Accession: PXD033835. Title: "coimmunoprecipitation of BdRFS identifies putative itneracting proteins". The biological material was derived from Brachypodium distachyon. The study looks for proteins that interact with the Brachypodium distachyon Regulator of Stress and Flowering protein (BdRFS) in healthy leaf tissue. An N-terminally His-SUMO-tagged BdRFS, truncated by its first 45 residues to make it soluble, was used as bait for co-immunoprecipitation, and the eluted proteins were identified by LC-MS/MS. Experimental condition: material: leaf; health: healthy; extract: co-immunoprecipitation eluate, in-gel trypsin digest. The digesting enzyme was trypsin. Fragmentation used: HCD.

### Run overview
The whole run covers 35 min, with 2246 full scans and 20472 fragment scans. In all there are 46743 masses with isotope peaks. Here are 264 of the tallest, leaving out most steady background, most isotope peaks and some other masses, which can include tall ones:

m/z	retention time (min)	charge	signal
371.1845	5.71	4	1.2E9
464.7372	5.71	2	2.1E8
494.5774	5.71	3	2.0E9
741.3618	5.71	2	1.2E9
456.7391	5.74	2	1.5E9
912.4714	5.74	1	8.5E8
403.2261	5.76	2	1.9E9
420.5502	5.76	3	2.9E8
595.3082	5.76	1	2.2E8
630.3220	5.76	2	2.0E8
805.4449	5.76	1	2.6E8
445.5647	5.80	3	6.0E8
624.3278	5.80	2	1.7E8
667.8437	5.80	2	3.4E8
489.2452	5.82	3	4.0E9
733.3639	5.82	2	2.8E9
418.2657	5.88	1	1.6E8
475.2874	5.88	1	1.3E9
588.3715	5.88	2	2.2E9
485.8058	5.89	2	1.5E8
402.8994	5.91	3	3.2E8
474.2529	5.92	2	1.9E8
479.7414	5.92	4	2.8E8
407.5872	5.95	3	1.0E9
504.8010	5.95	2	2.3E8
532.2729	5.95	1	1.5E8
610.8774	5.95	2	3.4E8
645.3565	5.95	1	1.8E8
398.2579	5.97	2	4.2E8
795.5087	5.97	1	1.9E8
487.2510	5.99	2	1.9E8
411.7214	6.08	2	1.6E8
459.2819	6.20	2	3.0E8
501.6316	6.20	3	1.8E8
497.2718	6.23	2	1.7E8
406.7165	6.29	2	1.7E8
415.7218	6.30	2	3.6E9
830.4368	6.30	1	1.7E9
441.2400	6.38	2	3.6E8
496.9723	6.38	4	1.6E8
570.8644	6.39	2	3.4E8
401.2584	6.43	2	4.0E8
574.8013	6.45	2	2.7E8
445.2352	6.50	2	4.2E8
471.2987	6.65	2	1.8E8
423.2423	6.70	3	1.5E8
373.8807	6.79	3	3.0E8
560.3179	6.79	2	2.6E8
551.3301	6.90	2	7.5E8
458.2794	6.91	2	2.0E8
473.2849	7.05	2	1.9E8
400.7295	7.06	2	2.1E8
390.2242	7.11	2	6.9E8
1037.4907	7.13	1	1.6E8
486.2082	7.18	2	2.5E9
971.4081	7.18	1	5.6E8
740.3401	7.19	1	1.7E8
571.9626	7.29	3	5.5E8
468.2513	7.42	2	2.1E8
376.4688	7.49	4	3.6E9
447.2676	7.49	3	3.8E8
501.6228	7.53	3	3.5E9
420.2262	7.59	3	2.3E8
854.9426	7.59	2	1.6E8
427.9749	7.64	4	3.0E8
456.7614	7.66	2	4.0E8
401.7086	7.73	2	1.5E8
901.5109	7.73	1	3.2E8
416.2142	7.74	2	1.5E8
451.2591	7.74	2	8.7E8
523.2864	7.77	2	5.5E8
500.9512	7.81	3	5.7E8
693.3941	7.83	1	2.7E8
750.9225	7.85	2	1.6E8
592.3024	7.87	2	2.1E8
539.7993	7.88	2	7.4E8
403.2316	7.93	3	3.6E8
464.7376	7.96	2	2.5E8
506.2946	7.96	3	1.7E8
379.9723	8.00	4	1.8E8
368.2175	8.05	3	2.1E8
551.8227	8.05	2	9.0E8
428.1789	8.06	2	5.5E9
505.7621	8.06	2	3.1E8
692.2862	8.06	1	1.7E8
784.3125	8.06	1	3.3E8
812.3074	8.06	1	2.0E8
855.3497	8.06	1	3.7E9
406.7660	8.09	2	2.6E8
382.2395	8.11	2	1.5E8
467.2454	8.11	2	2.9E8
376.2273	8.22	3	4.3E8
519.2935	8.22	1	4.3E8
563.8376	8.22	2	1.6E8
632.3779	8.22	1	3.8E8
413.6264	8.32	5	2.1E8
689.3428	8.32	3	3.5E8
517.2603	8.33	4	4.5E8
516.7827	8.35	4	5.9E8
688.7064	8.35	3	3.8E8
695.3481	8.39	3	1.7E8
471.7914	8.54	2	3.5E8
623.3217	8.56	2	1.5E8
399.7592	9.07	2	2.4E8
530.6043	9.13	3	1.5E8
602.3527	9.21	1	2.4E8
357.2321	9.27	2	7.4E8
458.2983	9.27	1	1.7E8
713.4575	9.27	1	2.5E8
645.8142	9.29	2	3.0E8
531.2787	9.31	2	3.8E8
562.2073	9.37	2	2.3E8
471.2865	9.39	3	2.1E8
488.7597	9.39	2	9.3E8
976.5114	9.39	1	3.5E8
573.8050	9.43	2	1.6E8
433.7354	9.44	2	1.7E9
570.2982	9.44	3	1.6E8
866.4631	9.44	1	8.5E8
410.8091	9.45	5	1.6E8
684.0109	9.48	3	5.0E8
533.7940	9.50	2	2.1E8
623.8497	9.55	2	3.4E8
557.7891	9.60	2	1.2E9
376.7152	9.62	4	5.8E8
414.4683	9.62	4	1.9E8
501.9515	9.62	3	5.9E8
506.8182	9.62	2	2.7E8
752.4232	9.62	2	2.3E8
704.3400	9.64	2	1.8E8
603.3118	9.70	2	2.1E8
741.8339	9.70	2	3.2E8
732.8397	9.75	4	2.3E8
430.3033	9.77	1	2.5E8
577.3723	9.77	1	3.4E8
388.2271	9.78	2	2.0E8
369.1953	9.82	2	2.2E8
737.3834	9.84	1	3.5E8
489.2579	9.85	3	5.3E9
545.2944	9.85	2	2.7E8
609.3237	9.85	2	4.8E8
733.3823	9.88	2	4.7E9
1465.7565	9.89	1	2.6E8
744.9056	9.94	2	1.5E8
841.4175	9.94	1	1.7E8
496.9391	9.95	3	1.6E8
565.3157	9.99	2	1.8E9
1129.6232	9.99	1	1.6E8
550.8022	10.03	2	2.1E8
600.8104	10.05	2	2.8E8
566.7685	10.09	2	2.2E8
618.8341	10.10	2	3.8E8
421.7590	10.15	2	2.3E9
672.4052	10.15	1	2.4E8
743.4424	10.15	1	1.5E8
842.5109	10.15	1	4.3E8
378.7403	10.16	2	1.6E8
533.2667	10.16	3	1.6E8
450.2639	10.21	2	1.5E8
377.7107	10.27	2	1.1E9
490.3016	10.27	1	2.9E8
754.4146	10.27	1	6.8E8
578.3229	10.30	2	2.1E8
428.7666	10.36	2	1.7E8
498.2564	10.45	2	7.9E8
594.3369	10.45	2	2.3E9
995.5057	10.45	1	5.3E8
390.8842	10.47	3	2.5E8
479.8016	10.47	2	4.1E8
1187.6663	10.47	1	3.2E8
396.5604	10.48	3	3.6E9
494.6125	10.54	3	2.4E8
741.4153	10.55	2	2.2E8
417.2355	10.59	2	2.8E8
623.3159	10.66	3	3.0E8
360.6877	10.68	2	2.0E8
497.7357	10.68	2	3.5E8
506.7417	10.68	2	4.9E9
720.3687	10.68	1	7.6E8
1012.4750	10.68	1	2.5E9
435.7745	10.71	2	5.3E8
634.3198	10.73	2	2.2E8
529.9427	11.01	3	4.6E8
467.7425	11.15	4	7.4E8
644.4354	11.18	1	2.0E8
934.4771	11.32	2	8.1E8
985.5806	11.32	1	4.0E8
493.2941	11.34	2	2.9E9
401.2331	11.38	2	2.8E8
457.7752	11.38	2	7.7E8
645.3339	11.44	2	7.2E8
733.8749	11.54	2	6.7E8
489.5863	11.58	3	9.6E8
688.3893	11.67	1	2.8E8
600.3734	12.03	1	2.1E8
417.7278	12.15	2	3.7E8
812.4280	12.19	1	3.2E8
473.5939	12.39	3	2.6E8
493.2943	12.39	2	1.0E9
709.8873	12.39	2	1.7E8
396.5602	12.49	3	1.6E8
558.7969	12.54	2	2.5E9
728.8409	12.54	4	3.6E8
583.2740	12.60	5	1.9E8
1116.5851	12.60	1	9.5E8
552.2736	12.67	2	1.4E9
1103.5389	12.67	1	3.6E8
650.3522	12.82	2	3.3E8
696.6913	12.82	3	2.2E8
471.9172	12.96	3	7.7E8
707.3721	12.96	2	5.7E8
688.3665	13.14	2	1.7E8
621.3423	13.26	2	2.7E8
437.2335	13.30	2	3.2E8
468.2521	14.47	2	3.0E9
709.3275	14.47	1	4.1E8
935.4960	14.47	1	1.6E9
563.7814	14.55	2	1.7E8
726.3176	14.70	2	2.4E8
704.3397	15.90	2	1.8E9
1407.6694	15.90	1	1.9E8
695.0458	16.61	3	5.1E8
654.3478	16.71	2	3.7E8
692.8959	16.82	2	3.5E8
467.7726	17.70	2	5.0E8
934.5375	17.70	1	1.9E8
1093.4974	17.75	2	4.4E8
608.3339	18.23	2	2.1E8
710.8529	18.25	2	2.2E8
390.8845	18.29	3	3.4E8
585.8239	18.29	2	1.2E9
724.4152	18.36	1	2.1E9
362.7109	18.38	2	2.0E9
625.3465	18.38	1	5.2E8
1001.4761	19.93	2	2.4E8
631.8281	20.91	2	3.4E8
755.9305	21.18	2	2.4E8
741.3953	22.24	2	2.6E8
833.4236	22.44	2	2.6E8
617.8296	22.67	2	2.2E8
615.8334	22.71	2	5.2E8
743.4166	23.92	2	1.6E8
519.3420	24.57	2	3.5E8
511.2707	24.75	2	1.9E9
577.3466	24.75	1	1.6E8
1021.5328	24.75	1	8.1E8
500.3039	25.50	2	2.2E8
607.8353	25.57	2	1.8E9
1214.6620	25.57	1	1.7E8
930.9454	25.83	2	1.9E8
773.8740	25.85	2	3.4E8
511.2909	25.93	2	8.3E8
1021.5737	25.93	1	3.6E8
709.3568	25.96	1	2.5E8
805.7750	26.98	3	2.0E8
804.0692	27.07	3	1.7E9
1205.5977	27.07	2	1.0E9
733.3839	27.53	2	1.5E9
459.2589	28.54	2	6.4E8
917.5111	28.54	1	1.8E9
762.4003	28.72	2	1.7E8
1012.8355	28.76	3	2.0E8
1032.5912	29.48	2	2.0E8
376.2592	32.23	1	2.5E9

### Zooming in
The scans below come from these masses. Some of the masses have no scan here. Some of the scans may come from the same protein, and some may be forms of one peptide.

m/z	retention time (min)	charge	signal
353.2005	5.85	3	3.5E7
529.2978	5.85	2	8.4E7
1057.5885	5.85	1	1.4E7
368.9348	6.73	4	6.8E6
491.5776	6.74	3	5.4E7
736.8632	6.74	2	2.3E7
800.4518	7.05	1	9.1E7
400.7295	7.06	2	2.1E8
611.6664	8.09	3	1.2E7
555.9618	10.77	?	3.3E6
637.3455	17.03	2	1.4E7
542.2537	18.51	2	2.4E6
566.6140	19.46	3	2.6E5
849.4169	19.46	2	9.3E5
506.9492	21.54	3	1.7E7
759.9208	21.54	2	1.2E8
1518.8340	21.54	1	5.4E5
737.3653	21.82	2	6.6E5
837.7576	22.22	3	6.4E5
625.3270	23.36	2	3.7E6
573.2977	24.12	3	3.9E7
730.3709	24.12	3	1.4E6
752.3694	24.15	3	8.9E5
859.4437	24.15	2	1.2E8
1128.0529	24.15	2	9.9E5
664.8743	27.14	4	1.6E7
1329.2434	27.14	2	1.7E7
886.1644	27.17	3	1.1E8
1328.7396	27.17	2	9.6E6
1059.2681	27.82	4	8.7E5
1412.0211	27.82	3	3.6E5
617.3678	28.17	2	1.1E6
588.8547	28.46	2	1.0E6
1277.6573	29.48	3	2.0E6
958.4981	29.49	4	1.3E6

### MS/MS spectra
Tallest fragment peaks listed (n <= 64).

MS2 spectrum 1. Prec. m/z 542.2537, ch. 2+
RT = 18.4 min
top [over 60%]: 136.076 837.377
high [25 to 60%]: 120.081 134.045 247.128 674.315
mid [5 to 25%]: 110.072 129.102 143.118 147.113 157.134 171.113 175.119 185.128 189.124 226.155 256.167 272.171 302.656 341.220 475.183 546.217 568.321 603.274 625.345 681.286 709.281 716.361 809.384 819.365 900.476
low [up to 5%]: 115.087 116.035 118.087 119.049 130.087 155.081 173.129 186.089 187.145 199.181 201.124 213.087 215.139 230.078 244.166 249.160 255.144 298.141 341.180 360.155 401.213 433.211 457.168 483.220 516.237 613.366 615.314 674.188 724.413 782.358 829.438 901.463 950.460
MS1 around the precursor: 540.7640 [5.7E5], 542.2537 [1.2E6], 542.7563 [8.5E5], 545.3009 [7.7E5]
Peak labels:
imm(Y)	136.076
b7	837.377
b6	674.315
y1	134.045
imm(F)	120.081
y2	247.128
int PDFDA	546.217
a7	809.384
int PDFD	475.183
b7-H2O	819.365
int PDFDAY	709.281
b5	603.274
b2	226.155
int PD	213.087
y1-H2O	116.035
b8	950.460
int PDF	360.155
b3	341.180
Peptide candidates: {"KPDFDAYID": "99%"}
Source protein: Phosphoribulokinase (LOC100837995, I1ICV8)

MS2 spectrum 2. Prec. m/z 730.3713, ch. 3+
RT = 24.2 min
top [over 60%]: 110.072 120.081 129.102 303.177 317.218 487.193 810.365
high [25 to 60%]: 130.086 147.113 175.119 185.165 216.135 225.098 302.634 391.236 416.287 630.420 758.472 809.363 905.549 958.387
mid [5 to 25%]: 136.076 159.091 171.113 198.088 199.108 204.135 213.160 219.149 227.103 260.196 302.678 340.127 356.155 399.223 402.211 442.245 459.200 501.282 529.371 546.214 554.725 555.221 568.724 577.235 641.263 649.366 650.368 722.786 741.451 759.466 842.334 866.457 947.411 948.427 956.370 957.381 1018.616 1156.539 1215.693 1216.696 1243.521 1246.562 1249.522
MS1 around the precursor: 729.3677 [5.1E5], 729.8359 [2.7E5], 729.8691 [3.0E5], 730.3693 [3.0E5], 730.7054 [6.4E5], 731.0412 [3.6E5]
Peak labels:
imm(H)	110.072
y1-H2O	129.102
b4	487.193
imm(F)	120.081
y3	317.218
y8	905.549
y1	147.113
y4	416.287
y6	630.420
b2	225.098
int IV-CO	185.165
y7	758.472
y1-NH3	130.086
b3	340.127
b12-H2O(2+)	577.235
b6	641.263
int IV	213.160
b9	956.370
y12-NH3	1216.696
y9	1018.616
y12-H2O	1215.693
int PGSN	356.155
b8	842.334
int GL	171.113
y2	260.196
a4	459.200
y7-NH3	741.451
y5	529.371
Peptide candidates: {"HSDFPGSNNGTGLFQTIVGLK": "99%"}
Source protein: Phosphoribulokinase (LOC100837995, I1ICV8)

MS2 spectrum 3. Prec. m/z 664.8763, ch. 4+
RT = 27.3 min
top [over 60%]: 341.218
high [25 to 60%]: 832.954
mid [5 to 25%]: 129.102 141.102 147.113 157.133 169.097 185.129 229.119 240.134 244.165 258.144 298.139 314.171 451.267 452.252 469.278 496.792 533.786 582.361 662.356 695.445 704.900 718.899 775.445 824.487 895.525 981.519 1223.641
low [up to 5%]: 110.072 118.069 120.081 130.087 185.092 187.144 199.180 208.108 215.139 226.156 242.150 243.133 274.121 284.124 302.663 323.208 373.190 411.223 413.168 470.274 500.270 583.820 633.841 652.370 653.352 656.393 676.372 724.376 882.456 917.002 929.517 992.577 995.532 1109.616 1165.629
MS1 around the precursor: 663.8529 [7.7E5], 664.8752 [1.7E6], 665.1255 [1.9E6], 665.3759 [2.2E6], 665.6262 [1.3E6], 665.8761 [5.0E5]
Peak labels:
y3	341.218
b15(2+)	832.954
y7	824.487
int EK-H2O	240.134
y2	244.165
a2	157.133
y1-H2O	129.102
y6	695.445
int PAE	298.139
y5	582.361
b13(2+)	718.899
int PA	169.097
b2	185.129
y4-NH3	452.252
b12(2+)	662.356
y9(2+)	496.792
int PA-CO	141.102
b3	314.171
y8	895.525
y4	469.278
y4-H2O	451.267
b9(2+)	533.786
int EK	258.144
int LD	229.119
b14(2+)	775.445
y1	147.113
b18(2+)	981.519
b12-H2O(2+)	653.352
y9	992.577
imm(H)	110.072
y3-H2O	323.208
int PAEL	411.223
int IQ	242.150
b17(2+)	917.002
b10	1165.629
int IE	243.133
b11(2+)	633.841
y2-H2O	226.156
int PAELIQ	652.370
int PIYNHV	724.376
b8	929.517
int DPAE	413.168
y1-NH3	130.087
int IE-CO	215.139
int DPA	284.124
Peptide candidates: {"AIEKPIYNHVTGLLDPAELIQPPK": "99%"}
Source protein: Phosphoribulokinase (LOC100837995, I1ICV8)

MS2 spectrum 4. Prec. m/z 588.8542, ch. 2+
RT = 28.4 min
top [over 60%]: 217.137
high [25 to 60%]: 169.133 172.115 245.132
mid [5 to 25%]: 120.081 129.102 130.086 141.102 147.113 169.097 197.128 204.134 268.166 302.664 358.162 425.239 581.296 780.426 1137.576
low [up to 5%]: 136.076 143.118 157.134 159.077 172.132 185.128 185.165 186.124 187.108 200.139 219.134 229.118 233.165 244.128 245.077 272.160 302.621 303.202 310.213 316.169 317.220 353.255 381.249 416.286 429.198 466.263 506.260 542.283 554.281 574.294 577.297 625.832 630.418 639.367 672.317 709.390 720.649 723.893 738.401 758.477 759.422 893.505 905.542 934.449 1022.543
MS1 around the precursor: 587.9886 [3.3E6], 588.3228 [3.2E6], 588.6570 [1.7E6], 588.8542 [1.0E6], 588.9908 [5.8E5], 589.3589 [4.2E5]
Compared with scan 2, the neutral mass is about 1012.40 Da lighter. Shared peaks include that scan's y1, y3, y4, y6, y7 and y8.
Peak labels:
y1-H2O	129.102
y1	147.113
y1-NH3	130.086
imm(F)	120.081
y8	905.542
b2	159.077
y6	630.418
b3	272.160
y7	758.477
y3	317.220
y4	416.286
Peptide candidates: {"TGLFQTIVGLK": "80%", "TGLFQTIVLGK": "10%"}
These differ by one swap of neighbours.
Source protein: Phosphoribulokinase (LOC100837995, I1ICV8), if the peptide is right

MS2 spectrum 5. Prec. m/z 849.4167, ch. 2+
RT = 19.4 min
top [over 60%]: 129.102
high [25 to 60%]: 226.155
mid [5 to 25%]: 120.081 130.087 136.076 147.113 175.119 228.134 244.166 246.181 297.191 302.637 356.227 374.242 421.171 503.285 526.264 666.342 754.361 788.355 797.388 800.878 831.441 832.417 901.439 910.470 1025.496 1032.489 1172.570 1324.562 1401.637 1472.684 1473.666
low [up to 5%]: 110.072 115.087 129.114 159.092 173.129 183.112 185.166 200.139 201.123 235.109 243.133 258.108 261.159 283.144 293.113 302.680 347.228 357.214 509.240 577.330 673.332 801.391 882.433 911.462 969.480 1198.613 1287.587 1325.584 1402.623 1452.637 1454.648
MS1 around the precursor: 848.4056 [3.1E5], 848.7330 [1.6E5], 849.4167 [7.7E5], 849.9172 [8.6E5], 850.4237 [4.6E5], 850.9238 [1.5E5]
Peak labels:
y1-H2O	129.102
b2	226.155
y1	147.113
y12	1472.684
b3	297.191
y4	503.285
y1-NH3	130.087
y5	666.342
imm(Y)	136.076
y2	246.181
imm(F)	120.081
b5	526.264
int QV	228.134
y6	797.388
y9	1172.570
y11	1401.637
b9	1032.489
y7	910.470
y3	374.242
y3-H2O	356.227
b8	901.439
y13(2+)	800.878
b11	1324.562
b7	788.355
int YEQ	421.171
y8	1025.496
int YE	293.113
y10	1287.587
b12	1452.637
b6	673.332
y3-NH3	357.214
int KA	200.139
int EQ	258.108
b5-NH3	509.240
y12-H2O	1454.648
Peptide candidates: {"PKANDFDLMYEQVK": "99%"}
Source protein: Phosphoribulokinase (LOC100837995, I1ICV8)

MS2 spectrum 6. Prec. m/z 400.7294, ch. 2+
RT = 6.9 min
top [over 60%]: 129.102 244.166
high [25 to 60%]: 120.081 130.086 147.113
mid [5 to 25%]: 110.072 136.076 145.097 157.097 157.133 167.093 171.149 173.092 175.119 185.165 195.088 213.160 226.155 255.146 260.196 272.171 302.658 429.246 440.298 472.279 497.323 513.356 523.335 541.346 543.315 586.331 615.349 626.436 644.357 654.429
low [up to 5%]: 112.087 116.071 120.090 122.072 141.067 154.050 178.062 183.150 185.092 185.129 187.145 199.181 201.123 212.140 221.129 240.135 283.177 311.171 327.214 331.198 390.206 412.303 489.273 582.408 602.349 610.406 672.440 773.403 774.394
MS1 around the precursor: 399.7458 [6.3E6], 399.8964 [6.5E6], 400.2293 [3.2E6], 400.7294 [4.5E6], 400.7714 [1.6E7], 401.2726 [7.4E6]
Peak labels:
a2	129.102
y2	244.166
y1	147.113
y1-NH3	130.086
b2	157.097
y6	644.357
int AL-CO	157.133
y2-H2O	226.155
int TA-CO	145.097
int TA	173.092
y5	543.315
y4	472.279
int AL	185.129
b3-H2O	240.135
b4-H2O	311.171
int VT	201.123
Peptide candidates: {"GVTALDPK": "98%"}
Source protein: Phosphoribulokinase (LOC100837995, I1ICV8)

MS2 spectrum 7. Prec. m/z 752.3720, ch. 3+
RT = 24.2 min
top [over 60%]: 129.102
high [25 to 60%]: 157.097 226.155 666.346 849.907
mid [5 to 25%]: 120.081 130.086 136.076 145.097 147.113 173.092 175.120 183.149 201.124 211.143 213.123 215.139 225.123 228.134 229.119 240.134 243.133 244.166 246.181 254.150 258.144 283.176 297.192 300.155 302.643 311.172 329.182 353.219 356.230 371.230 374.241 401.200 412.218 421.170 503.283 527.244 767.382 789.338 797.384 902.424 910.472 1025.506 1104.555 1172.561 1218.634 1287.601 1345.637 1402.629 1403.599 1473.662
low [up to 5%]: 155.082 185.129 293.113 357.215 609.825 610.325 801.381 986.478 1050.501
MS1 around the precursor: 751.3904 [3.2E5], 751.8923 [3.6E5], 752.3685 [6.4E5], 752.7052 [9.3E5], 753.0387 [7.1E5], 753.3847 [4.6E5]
Compared with scan 5, the neutral mass is about 557.28 Da heavier. Shared peaks include that scan's y3, y4, y5, y6, y7, y8, y9 and y10. Moved by the same mass: scan 5's b7 to 1345.637 (b13 here).
Peak labels:
a2	129.102
y5	666.346
y14(2+)	849.907
int PK	226.155
b2	157.097
y6	797.384
b3-H2O	240.134
b4-H2O	311.172
int TA	173.092
imm(F)	120.081
b3	258.144
int TA-CO	145.097
int ALD	300.155
y1	147.113
y4	503.283
imm(Y)	136.076
int DPKA	412.218
b4	329.182
y7	910.472
y12	1473.662
y3	374.241
int QV	228.134
int PKAN[Deamidated]D	527.244
y1-NH3	130.086
int VT	201.124
y11	1402.629
y2	246.181
y10	1287.601
int YEQ	421.170
int PKA	297.192
int TALD	401.200
y8	1025.506
b13	1345.637
y9	1172.561
y3-H2O	356.230
int LD	229.119
int AL	185.129
int TA-H2O	155.082
y3-NH3	357.215
int YE	293.113
y13(2+)	801.381
Peptide candidates: {"GVTALDPKAN[Deamidated]DFDLMYEQVK": "98%"}
Source protein: Phosphoribulokinase (LOC100837995, I1ICV8)

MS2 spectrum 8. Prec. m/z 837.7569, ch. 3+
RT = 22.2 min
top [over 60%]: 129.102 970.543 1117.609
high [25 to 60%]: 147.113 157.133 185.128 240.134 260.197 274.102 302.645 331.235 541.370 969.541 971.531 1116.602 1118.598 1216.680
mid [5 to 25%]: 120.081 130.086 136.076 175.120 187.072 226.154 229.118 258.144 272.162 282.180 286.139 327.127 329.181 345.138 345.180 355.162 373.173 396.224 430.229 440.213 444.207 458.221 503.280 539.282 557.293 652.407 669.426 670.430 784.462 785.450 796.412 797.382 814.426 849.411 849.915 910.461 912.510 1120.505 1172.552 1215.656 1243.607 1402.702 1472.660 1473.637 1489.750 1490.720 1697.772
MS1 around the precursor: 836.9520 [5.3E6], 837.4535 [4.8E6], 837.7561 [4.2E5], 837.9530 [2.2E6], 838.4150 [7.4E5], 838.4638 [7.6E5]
Compared with scan 5, the neutral mass is about 813.43 Da heavier. Recurring here: that scan's y1, y4, y6, y7, y9 and y12.
Peak labels:
y1-H2O	129.102
b2-H2O	240.134
y1	147.113
y14(2+) isotope	849.915
imm(F)	120.081
y1-NH3	130.086
b8	814.426
imm(Y)	136.076
y14(2+)	849.411
y12	1472.660
y7	910.461
b2	258.144
b8-H2O	796.412
y9	1172.552
y4	503.280
b4-H2O	396.224
y6	797.382
Peptide candidates: {"EKGVTALDPKANDFDLMYEQVK": "90%"}
Source protein: Phosphoribulokinase (LOC100837995, I1ICV8)

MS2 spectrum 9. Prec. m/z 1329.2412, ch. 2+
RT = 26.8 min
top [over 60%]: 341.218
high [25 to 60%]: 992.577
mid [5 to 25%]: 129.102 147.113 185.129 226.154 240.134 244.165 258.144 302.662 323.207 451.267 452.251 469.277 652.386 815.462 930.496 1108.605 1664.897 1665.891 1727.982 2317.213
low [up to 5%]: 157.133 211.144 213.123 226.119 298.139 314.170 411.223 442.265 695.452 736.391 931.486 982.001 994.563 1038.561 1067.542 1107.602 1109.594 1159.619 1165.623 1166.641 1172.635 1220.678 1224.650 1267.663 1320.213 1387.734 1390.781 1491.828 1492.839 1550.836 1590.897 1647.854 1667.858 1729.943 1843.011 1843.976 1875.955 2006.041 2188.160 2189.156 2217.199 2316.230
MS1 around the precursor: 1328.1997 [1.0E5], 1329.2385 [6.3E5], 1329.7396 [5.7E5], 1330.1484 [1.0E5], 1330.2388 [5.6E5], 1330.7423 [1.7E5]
Against scan 3, this peptide measures about 0.99 Da heavier. Recurring here: that scan's b2, b3, y1, y2, y3, y4, y6 and y9. Moved by the same mass, divided by the ion's charge: that scan's b8 to 930.496, b10 to 1166.641, b18(2+) to 982.001.
Peak labels:
y3	341.218
y9	992.577
y2	244.165
b15	1665.891
y1-H2O	129.102
int EK-H2O	240.134
y4-NH3	452.251
b21	2317.213
b8	930.496
y4	469.277
y4-H2O	451.267
y16	1727.982
y20(2+)	1108.605
b2	185.129
y3-H2O	323.207
y1	147.113
b7	815.462
int EK	258.144
y2-H2O	226.154
y17	1843.011
int PAEL	411.223
b10	1166.641
b19(2+)	1038.561
y14 isotope	1492.839
y6	695.452
b9	1067.542
a2	157.133
b3	314.170
b15-H2O	1647.854
p-H2O(2+)	1320.213
b18(2+)	982.001
int PAE	298.139
y15	1590.897
b20	2189.156
y14	1491.828
int QP	226.119
b14	1550.836
y13	1390.781
y11	1220.678
b4	442.265
b11	1267.663
int PI	211.144
y18	2006.041
y21(2+)	1172.635
y10	1107.602
Peptide candidates: {"AIEKPIYN[Deamidated]HVTGLLDPAELIQPPK": "99%"}
Source protein: Phosphoribulokinase (LOC100837995, I1ICV8)

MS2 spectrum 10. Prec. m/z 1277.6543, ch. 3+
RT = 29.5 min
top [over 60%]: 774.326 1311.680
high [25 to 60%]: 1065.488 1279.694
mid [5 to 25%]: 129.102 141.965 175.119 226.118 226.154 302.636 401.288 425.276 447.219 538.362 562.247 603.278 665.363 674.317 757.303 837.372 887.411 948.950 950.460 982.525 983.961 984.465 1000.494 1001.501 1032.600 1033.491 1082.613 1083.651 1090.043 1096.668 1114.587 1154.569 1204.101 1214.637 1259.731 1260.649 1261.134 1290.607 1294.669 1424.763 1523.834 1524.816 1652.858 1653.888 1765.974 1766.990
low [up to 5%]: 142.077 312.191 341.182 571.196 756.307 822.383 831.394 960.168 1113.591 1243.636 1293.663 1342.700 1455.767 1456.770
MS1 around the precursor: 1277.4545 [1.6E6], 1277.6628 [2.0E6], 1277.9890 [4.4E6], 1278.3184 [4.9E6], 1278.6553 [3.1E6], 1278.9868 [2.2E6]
Relative to scan 1, this peptide measures about 2747.45 Da heavier. Recurring here: scan 1's b2, b3, b5, b6, b7 and b8.
Peak labels:
y7	774.326
y12	1311.680
b9	1065.488
b22(2+)	1260.649
b8	950.460
y8	887.411
b21(2+)	1204.101
y13	1424.763
y1-H2O	129.102
y9 isotope	1001.501
y9	1000.494
b20(2+)	1154.569
int PQ	226.118
b18(2+)	1033.491
int LPTL	425.276
b17(2+) isotope	984.465
b2	226.154
int PTLLI	538.362
y5	562.247
y16 isotope	1766.990
b5	603.278
b19(2+)	1090.043
y7-NH3	757.303
b7	837.372
y16	1765.974
y4	447.219
y15	1652.858
y14	1523.834
b6	674.317
y11	1214.637
b11	1290.607
y10 isotope	1114.587
b17(2+)	983.961
y12-NH3	1294.669
y12-H2O	1293.663
int PDDNE	571.196
int LPT	312.191
y7-H2O	756.307
y10	1113.591
b3	341.182
Peptide candidates: {"KPDFDAYIDPQKQYADAVIEVLPTLLIPDDNEGK": "99%"}
Source protein: Phosphoribulokinase (LOC100837995, I1ICV8)

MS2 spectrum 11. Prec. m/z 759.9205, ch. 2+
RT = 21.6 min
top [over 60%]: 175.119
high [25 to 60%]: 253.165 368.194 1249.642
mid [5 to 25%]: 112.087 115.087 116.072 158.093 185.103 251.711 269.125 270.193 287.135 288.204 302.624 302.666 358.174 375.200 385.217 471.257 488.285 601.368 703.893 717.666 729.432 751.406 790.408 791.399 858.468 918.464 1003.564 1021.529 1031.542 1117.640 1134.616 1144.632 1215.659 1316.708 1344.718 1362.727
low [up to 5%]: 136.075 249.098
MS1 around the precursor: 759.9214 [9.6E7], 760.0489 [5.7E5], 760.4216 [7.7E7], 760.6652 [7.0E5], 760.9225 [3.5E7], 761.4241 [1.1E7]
Peak labels:
y1	175.119
b2-NH3	253.165
y10	1249.642
b3-NH3	368.194
b3	385.217
b2	270.193
y6	729.432
b11	1344.718
y3-NH3	358.174
y7	858.468
y8	1021.529
b6	790.408
y9	1134.616
b7	918.464
b9	1144.632
b8	1031.542
y3	375.200
y1-NH3	158.093
y5	601.368
p-NH3(2+)	751.406
imm(R-NH3)	112.087
y4	488.285
y4-NH3	471.257
b10	1215.659
y2-NH3	287.135
imm(Y)	136.075
Peptide candidates: {"IRDLYEQIIAER": "99%"}
Source protein: Phosphoribulokinase (LOC100837995, I1ICV8)

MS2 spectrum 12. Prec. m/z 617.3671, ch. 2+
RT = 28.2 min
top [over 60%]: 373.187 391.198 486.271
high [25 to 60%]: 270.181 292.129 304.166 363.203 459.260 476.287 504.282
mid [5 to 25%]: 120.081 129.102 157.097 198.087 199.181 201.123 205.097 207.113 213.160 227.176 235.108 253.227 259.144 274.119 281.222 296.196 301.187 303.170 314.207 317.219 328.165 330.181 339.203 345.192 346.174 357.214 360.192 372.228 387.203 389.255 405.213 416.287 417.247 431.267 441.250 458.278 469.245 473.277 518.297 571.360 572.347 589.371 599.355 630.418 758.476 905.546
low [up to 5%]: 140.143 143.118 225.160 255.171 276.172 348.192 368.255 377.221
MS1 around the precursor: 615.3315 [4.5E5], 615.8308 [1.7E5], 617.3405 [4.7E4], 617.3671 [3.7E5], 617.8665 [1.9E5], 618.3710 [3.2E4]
Compared with scan 2, this peptide measures about 955.37 Da lighter. The peaks in common include that scan's y3, y4, y6, y7 and y8.
Peak labels:
imm(F)	120.081
y1-H2O	129.102
y8	905.546
b3-H2O	198.087
y7	758.476
y6	630.418
y3	317.219
y4	416.287
Peptide candidates: {"GTGLFQTIVGLK": "80%"}
Source protein: Phosphoribulokinase (LOC100837995, I1ICV8), if the peptide is right

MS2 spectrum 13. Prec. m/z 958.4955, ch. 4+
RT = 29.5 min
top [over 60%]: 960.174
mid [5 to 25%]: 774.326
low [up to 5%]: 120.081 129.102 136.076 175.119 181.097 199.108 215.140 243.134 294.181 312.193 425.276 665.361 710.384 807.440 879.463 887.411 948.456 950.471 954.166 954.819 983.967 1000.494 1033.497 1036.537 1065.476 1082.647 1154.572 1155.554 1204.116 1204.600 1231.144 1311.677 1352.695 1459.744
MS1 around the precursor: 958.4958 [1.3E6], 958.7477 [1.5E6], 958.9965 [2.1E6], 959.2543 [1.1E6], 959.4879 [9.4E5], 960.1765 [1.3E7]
Same neutral mass as scan 10, at another charge and at about the same time. The peaks in common include scan 10's b17(2+), b18(2+), b20(2+), b21(2+), y7, y8, y9 and y12.
Peak labels:
y7	774.326
y12	1311.677
b18(2+)	1033.497
y1-H2O	129.102
y8	887.411
b17(2+)	983.967
b20(2+)	1154.572
b9	1065.476
y9	1000.494
imm(F)	120.081
b8	950.471
b16(2+)	948.456
imm(Y)	136.076
b21(2+)	1204.116
Peptide candidates: {"KPDFDAYIDPQKQYADAVIEVLPTLLIPDDNEGK": "90%"}
Source protein: Phosphoribulokinase (LOC100837995, I1ICV8)

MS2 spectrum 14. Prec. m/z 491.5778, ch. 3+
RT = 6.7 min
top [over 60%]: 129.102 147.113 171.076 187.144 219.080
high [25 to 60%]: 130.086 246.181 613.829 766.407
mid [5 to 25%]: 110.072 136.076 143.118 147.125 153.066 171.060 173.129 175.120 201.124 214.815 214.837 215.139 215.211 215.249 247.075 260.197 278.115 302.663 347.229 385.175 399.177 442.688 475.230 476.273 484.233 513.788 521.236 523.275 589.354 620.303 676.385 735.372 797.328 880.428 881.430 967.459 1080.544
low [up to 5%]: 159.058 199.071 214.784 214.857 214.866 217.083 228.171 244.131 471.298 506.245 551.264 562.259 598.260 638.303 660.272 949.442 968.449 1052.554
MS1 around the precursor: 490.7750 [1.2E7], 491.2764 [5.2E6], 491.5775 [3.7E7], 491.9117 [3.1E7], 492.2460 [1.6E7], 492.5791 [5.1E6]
Peak labels:
a2	219.080
y1-H2O	129.102
y1	147.113
y1-NH3	130.086
y11(2+)	613.829
b2	247.075
y6	676.385
y3	347.229
imm(H)	110.072
b7(2+)	399.177
y2	260.197
y4	476.273
y5	589.354
b7	797.328
b8(2+)	442.688
y9(2+)	513.788
b11-H2O(2+)	598.260
b6	660.272
Peptide candidates: {"DMAERGHSLESIK": "99%"}
Source protein: Phosphoribulokinase (LOC100837995, I1ICV8)

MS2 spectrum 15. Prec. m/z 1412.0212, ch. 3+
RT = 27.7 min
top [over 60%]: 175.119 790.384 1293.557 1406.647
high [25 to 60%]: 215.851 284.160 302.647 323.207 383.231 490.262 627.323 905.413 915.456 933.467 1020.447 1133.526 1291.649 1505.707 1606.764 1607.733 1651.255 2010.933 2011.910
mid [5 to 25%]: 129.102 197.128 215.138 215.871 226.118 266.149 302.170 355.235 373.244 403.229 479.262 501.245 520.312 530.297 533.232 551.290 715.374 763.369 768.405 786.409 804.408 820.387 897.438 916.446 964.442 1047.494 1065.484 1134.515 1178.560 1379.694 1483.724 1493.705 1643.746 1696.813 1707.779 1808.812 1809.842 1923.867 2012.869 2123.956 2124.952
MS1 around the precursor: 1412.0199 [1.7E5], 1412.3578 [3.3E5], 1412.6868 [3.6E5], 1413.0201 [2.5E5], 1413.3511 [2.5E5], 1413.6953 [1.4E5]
Peak labels:
y11	1406.647
y10	1293.557
y6	790.384
y1	175.119
y7	905.413
y4	490.262
b3-H2O	284.160
y17	2010.933
y8	1020.447
b10	933.467
y5	627.323
b4-H2O	383.231
y9	1133.526
b10-H2O	915.456
y12	1505.707
int PPK	323.207
y13	1606.764
y14	1707.779
int PPKGGN	551.290
b8-H2O	715.374
b2	215.138
y18 isotope	2124.952
b9-H2O	786.409
int YHSL	501.245
b5-H2O	530.297
y3	403.229
b22-NH3(2+)	1047.494
b3	302.170
b2-H2O	197.128
y18	2123.956
y16	1923.867
Peptide candidates: {"LTSVFGGAAEPPKGGNPDSNTLISDTTTVIC[Carbamidomethyl]LDDYHSLDR": "90%"}
Source protein: Phosphoribulokinase (LOC100837995, I1ICV8)

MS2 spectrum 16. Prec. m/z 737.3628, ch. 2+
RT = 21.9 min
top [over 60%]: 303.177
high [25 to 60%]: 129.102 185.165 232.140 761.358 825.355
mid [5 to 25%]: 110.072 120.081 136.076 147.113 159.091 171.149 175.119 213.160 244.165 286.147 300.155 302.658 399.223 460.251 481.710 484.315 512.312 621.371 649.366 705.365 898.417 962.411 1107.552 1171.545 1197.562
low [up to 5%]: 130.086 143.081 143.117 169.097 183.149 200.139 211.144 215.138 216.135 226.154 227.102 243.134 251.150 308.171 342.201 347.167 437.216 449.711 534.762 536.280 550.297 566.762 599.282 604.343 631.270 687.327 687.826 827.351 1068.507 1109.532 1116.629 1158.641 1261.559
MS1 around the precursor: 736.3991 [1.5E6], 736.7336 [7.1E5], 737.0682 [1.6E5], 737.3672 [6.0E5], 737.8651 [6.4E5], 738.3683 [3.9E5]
Peak labels:
y2	303.177
y6-CH4SO	761.358
y6	825.355
a2	185.165
imm(H)	110.072
b6	649.366
b2	213.160
b4	399.223
p-CH4SO(2+)	705.365
a6	621.371
imm(Y)	136.076
y1	175.119
y7-CH4SO	898.417
b10	1171.545
b10-CH4SO	1107.552
y7	962.411
y7(2+)	481.710
y10-CH4SO	1197.562
a5	484.315
y2-NH3	286.147
int IEG	300.155
b5	512.312
int GLH	308.171
int EGLH	437.216
y9(2+)	566.762
y11(2+)	687.826
y10	1261.559
int LH	251.150
int IE-CO	215.138
int IE	243.134
y9-CH4SO(2+)	534.762
y7-CH4SO(2+)	449.711
b3	342.201
Peptide candidates: {"VIEGLHPM[Oxidation]YDQR": "99%"}
Source protein: Phosphoribulokinase (LOC100837995, I1ICV8)

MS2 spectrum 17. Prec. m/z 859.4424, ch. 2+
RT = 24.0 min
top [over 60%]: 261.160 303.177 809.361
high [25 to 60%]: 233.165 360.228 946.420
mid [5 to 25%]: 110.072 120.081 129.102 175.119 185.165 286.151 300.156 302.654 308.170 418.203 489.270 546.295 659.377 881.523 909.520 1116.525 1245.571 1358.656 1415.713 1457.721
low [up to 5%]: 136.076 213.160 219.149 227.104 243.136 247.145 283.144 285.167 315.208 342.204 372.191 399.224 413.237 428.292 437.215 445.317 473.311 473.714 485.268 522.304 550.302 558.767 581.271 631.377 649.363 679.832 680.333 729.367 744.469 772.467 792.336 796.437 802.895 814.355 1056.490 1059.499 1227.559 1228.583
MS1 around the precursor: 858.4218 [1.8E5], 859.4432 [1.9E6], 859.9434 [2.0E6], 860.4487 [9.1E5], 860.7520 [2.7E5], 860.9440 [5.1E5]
Against scan 16, this peptide measures about 244.16 Da heavier. The peaks in common include that scan's y1 and y2. Moved by the same mass: that scan's b10 to 1415.713 (b12 here).
Peak labels:
y2	303.177
b2	261.160
y6	809.361
b3	360.228
y7	946.420
a2	233.165
y9	1116.525
y10	1245.571
y11	1358.656
imm(F)	120.081
b6	659.377
b8	909.520
imm(H)	110.072
y1	175.119
b12	1415.713
y12	1457.721
int FVIE	489.270
a8	881.523
int VI-CO	185.165
y3	418.203
int GLH	308.170
y2-NH3	286.151
int IEG	300.156
y8	1059.499
y12(2+)	729.367
b7	772.467
int IE	243.136
int VI	213.160
y7(2+)	473.714
int FV	247.145
imm(Y)	136.076
int IEGL	413.237
b4	473.311
int EGLH	437.215
int VIE	342.204
a7	744.469
a6	631.377
a4	445.317
y11(2+) isotope	680.333
y4	581.271
y9(2+)	558.767
int VIEG	399.224
y11(2+)	679.832
y10-H2O	1227.559
y6-NH3	792.336
y2-H2O	285.167
y13(2+)	802.895
int FV-CO	219.149
Peptide candidates: {"IFVIEGLHPMYDQR": "99%"}
Source protein: Phosphoribulokinase (LOC100837995, I1ICV8)

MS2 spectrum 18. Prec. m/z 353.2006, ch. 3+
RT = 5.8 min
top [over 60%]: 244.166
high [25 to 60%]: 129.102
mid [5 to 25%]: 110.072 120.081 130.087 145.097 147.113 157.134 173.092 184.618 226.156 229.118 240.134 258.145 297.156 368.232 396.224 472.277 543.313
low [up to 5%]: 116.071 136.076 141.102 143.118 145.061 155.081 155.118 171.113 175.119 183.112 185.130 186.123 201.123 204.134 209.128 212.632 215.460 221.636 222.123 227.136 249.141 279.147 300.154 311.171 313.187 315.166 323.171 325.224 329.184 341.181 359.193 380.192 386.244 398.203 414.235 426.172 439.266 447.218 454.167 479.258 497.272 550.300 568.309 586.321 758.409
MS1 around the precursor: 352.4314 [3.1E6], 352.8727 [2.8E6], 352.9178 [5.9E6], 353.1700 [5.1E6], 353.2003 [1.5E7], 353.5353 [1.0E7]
Against scan 6, this peptide measures about 257.14 Da heavier. Recurring here: that scan's y1, y2, y4 and y5. Moved by the same mass: that scan's b2 to 414.235 (b4 here).
Peak labels:
y2	244.166
y1-H2O	129.102
y1	147.113
y2-H2O	226.156
b2-H2O	240.134
y1-NH3	130.087
b3-H2O	297.156
b2	258.145
y5	543.313
b4-H2O	396.224
int LD	229.118
y4	472.277
int AL-CO	157.134
int TA-CO	145.097
int TA	173.092
b6-H2O	568.309
y3	359.193
int AL	185.130
b5-H2O	497.272
y3-H2O	341.181
b3	315.166
b4	414.235
int ALD	300.154
int GVTA	329.184
b5-H2O(2+)	249.141
int VT	201.123
b6	586.321
int VT-H2O	183.112
int KG	186.123
y2-NH3	227.136
int TA-H2O	155.081
Peptide candidates: {"EKGVTALDPK": "99%"}
Source protein: Phosphoribulokinase (LOC100837995, I1ICV8)

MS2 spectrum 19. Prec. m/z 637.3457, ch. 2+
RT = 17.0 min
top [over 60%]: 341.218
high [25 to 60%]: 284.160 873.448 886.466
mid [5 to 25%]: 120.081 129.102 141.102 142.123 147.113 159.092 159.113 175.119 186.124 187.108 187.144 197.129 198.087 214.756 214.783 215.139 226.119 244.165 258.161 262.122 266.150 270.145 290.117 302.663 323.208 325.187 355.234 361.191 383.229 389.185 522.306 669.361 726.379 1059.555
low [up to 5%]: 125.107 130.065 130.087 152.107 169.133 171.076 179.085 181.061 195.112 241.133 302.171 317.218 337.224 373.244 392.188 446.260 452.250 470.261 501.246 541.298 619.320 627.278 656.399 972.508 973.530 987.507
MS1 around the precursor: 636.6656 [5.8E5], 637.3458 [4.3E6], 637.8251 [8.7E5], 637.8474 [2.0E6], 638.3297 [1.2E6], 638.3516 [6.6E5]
Peak labels:
y3	341.218
y9	873.448
b3-H2O	284.160
y8	726.379
a2	187.144
b2	215.139
int SV-CO	159.113
imm(F)	120.081
y1-H2O	129.102
y11	1059.555
y2	244.165
b2-H2O	197.129
b4-H2O	383.229
y1	147.113
y7	669.361
int SV	187.108
y3-H2O	323.208
y10	972.508
y1-NH3	130.087
y4	470.261
y5	541.298
y4-H2O	452.250
int PP	195.112
b3	302.171
Peptide candidates: {"LTSVFGGAAEPPK": "99%"}
Source protein: Phosphoribulokinase (LOC100837995, I1ICV8)

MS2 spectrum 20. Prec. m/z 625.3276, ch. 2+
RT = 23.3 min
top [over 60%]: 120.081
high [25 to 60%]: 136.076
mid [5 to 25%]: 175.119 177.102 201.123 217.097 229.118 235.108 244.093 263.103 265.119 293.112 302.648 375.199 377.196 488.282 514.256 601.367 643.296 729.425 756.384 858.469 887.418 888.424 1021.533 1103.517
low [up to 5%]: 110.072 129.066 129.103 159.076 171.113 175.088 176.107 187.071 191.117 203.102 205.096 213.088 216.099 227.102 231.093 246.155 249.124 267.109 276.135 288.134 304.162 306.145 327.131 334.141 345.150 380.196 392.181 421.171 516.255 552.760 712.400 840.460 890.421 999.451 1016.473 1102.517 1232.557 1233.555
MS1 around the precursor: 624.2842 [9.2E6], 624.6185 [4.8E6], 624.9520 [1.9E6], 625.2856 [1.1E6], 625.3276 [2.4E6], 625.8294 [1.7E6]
Relative to scan 11, this peptide measures about 269.19 Da lighter. The peaks in common include scan 11's y1, y3, y4, y5, y6, y7 and y8.
Peak labels:
imm(Y)	136.076
a2	201.123
y1	175.119
y4	488.282
y6	729.425
y7	858.469
b2	229.118
y5	601.367
y8	1021.533
y3	375.199
y2	304.162
b3	392.181
int YEQ	421.171
y6-NH3	712.400
y7-H2O	840.460
Peptide candidates: {"DLYEQIIAER": "99%"}
Source protein: Phosphoribulokinase (LOC100837995, I1ICV8)
Apparently also in the isolation window: FDAGFTESQMLEHMAR, 3+, precursor 623.95. Ions: y2 246.155, b2 263.103, b3 334.141, y3 377.196, y4 514.256, y5 643.296, y6 756.384, y7 887.418, y9 1102.517

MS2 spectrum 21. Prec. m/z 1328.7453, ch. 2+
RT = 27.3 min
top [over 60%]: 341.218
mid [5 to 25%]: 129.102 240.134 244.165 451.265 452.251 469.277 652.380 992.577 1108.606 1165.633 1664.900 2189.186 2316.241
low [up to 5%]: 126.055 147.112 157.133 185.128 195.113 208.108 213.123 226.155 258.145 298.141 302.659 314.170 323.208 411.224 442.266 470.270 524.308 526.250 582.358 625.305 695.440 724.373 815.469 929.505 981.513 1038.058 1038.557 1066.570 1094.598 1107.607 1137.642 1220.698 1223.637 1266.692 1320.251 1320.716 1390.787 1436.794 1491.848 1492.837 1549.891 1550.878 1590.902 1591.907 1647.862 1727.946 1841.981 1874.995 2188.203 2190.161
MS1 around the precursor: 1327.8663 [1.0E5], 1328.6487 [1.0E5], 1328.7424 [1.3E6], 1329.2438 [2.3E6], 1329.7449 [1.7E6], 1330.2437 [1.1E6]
The same neutral mass as scan 3, in a different charge state and at about the same time. Shared peaks include scan 3's b18(2+), y1, y2, y3, y4, y5, y6 and y9.
Peak labels:
y3	341.218
y9	992.577
b15	1664.900
y2	244.165
y4-NH3	452.251
b21	2316.241
y1-H2O	129.102
int EK-H2O	240.134
b10	1165.633
y4-H2O	451.265
y4	469.277
y3-H2O	323.208
b9	1066.570
y1	147.112
y14	1491.848
b19(2+) isotope	1038.557
b2	185.128
int PAEL	411.224
int PAE	298.141
b18(2+)	981.513
y2-H2O	226.155
y10	1107.607
y13	1390.787
a2	157.133
b14	1549.891
b11	1266.692
b13	1436.794
y6	695.440
b20	2188.203
y15 isotope	1591.907
int EK	258.145
y11	1220.698
p-NH3(2+)	1320.251
b7	815.469
int PIYNHV	724.373
y15	1590.902
y16	1727.946
b20(2+)	1094.598
b19(2+)	1038.058
b15-NH3	1647.862
int PAELI	524.308
int PIYNH	625.305
b3	314.170
y17	1841.981
y5	582.358
b8	929.505
int PP	195.113
b4	442.266
a10	1137.642
Peptide candidates: {"AIEKPIYNHVTGLLDPAELIQPPK": "99%"}
Source protein: Phosphoribulokinase (LOC100837995, I1ICV8)

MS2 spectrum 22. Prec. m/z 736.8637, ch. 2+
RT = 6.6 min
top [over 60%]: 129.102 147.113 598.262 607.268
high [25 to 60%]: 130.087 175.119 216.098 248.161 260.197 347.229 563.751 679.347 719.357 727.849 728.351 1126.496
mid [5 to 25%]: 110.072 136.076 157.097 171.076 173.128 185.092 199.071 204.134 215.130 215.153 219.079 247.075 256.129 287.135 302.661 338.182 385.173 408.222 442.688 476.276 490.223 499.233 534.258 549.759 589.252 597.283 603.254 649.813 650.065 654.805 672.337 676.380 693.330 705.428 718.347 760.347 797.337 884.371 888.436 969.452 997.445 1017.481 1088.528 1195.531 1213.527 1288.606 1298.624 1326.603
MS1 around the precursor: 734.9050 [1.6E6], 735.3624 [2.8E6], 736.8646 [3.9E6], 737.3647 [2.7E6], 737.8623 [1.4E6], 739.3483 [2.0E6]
The same neutral mass as scan 14, in a different charge state and at about the same time. Shared peaks include scan 14's b2, b7, b8(2+), y1, y2, y3 and y4.
Peak labels:
b11-H2O(2+)	598.262
b11(2+)	607.268
y1	147.113
y1-H2O	129.102
y3	347.229
y1-NH3	130.087
b10(2+)	563.751
y12(2+)	679.347
p-NH3(2+)	728.351
b10	1126.496
p-H2O(2+)	727.849
y2	260.197
b7	797.337
y4	476.276
b12-H2O(2+)	654.805
b11	1213.527
b12	1326.603
b8(2+)	442.688
imm(H)	110.072
a2	219.079
b9(2+)	499.233
int HSL	338.182
a12	1298.624
b2	247.075
b8	884.371
b9	997.445
b5	603.254
b9-H2O(2+)	490.223
a9	969.452
Peptide candidates: {"DMAERGHSLESIK": "99%"}
Source protein: Phosphoribulokinase (LOC100837995, I1ICV8)
Apparently also in the isolation window: SPAEAEKYYGETK, 2+, precursor 736.85. Ions: b2 185.092, y2 248.161, b3 256.129, b4 385.173, y6 760.347, y9 1088.528, y11 1288.606

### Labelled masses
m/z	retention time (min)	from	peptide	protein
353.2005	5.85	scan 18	EKGVTALDPK	Phosphoribulokinase (I1ICV8)
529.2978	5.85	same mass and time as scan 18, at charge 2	EKGVTALDPK	Phosphoribulokinase (I1ICV8)
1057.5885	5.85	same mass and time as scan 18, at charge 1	EKGVTALDPK	Phosphoribulokinase (I1ICV8)
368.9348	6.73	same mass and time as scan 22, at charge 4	DMAERGHSLESIK	Phosphoribulokinase (I1ICV8)
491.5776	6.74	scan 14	DMAERGHSLESIK	Phosphoribulokinase (I1ICV8)
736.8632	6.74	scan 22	DMAERGHSLESIK	Phosphoribulokinase (I1ICV8)
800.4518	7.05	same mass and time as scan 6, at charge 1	GVTALDPK	Phosphoribulokinase (I1ICV8)
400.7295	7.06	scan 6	GVTALDPK	Phosphoribulokinase (I1ICV8)
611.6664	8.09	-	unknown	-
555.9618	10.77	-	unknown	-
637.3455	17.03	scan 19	LTSVFGGAAEPPK	Phosphoribulokinase (I1ICV8)
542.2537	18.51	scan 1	KPDFDAYID	Phosphoribulokinase (I1ICV8)
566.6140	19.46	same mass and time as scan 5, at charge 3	PKANDFDLMYEQVK	Phosphoribulokinase (I1ICV8)
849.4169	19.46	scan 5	PKANDFDLMYEQVK	Phosphoribulokinase (I1ICV8)
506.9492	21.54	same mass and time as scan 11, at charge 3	IRDLYEQIIAER	Phosphoribulokinase (I1ICV8)
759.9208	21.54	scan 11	IRDLYEQIIAER	Phosphoribulokinase (I1ICV8)
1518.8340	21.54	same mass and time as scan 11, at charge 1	IRDLYEQIIAER	Phosphoribulokinase (I1ICV8)
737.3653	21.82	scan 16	VIEGLHPM[Oxidation]YDQR	Phosphoribulokinase (I1ICV8)
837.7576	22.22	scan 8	EKGVTALDPKANDFDLMYEQVK	Phosphoribulokinase (I1ICV8)
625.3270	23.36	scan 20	DLYEQIIAER	Phosphoribulokinase (I1ICV8)
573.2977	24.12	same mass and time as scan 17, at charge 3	IFVIEGLHPMYDQR	Phosphoribulokinase (I1ICV8)
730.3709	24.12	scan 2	HSDFPGSNNGTGLFQTIVGLK	Phosphoribulokinase (I1ICV8)
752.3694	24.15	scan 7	GVTALDPKAN[Deamidated]DFDLMYEQVK	Phosphoribulokinase (I1ICV8)
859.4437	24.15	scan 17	IFVIEGLHPMYDQR	Phosphoribulokinase (I1ICV8)
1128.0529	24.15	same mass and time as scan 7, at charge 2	GVTALDPKAN[Deamidated]DFDLMYEQVK	Phosphoribulokinase (I1ICV8)
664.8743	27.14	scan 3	AIEKPIYNHVTGLLDPAELIQPPK	Phosphoribulokinase (I1ICV8)
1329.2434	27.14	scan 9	AIEKPIYN[Deamidated]HVTGLLDPAELIQPPK	Phosphoribulokinase (I1ICV8)
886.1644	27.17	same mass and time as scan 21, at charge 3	AIEKPIYNHVTGLLDPAELIQPPK	Phosphoribulokinase (I1ICV8)
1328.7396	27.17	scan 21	AIEKPIYNHVTGLLDPAELIQPPK	Phosphoribulokinase (I1ICV8)
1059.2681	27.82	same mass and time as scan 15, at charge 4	LTSVFGGAAEPPKGGNPDSNTLISDTTTVIC[Carbamidomethyl]LDDYHSLDR	Phosphoribulokinase (I1ICV8)
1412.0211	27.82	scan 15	LTSVFGGAAEPPKGGNPDSNTLISDTTTVIC[Carbamidomethyl]LDDYHSLDR	Phosphoribulokinase (I1ICV8)
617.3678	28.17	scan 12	GTGLFQTIVGLK (uncertain)	Phosphoribulokinase (I1ICV8), if the peptide is right
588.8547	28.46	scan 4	TGLFQTIVGLK (uncertain)	Phosphoribulokinase (I1ICV8), if the peptide is right
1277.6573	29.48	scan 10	KPDFDAYIDPQKQYADAVIEVLPTLLIPDDNEGK	Phosphoribulokinase (I1ICV8)
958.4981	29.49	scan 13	KPDFDAYIDPQKQYADAVIEVLPTLLIPDDNEGK	Phosphoribulokinase (I1ICV8)

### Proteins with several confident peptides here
- Scans 1, 2, 3, 5, 6, 7, 8, 9, 10, 11, 13, 14, 15, 16, 17, 18, 19, 20, 21 and 22: 16 peptides of Phosphoribulokinase (LOC100837995, I1ICV8). These scans cover residues 78-117, 122-143, 150-187, 213-225, 232-265 and 362-394 of its 404 residues. Scans 4 and 12 may belong here too.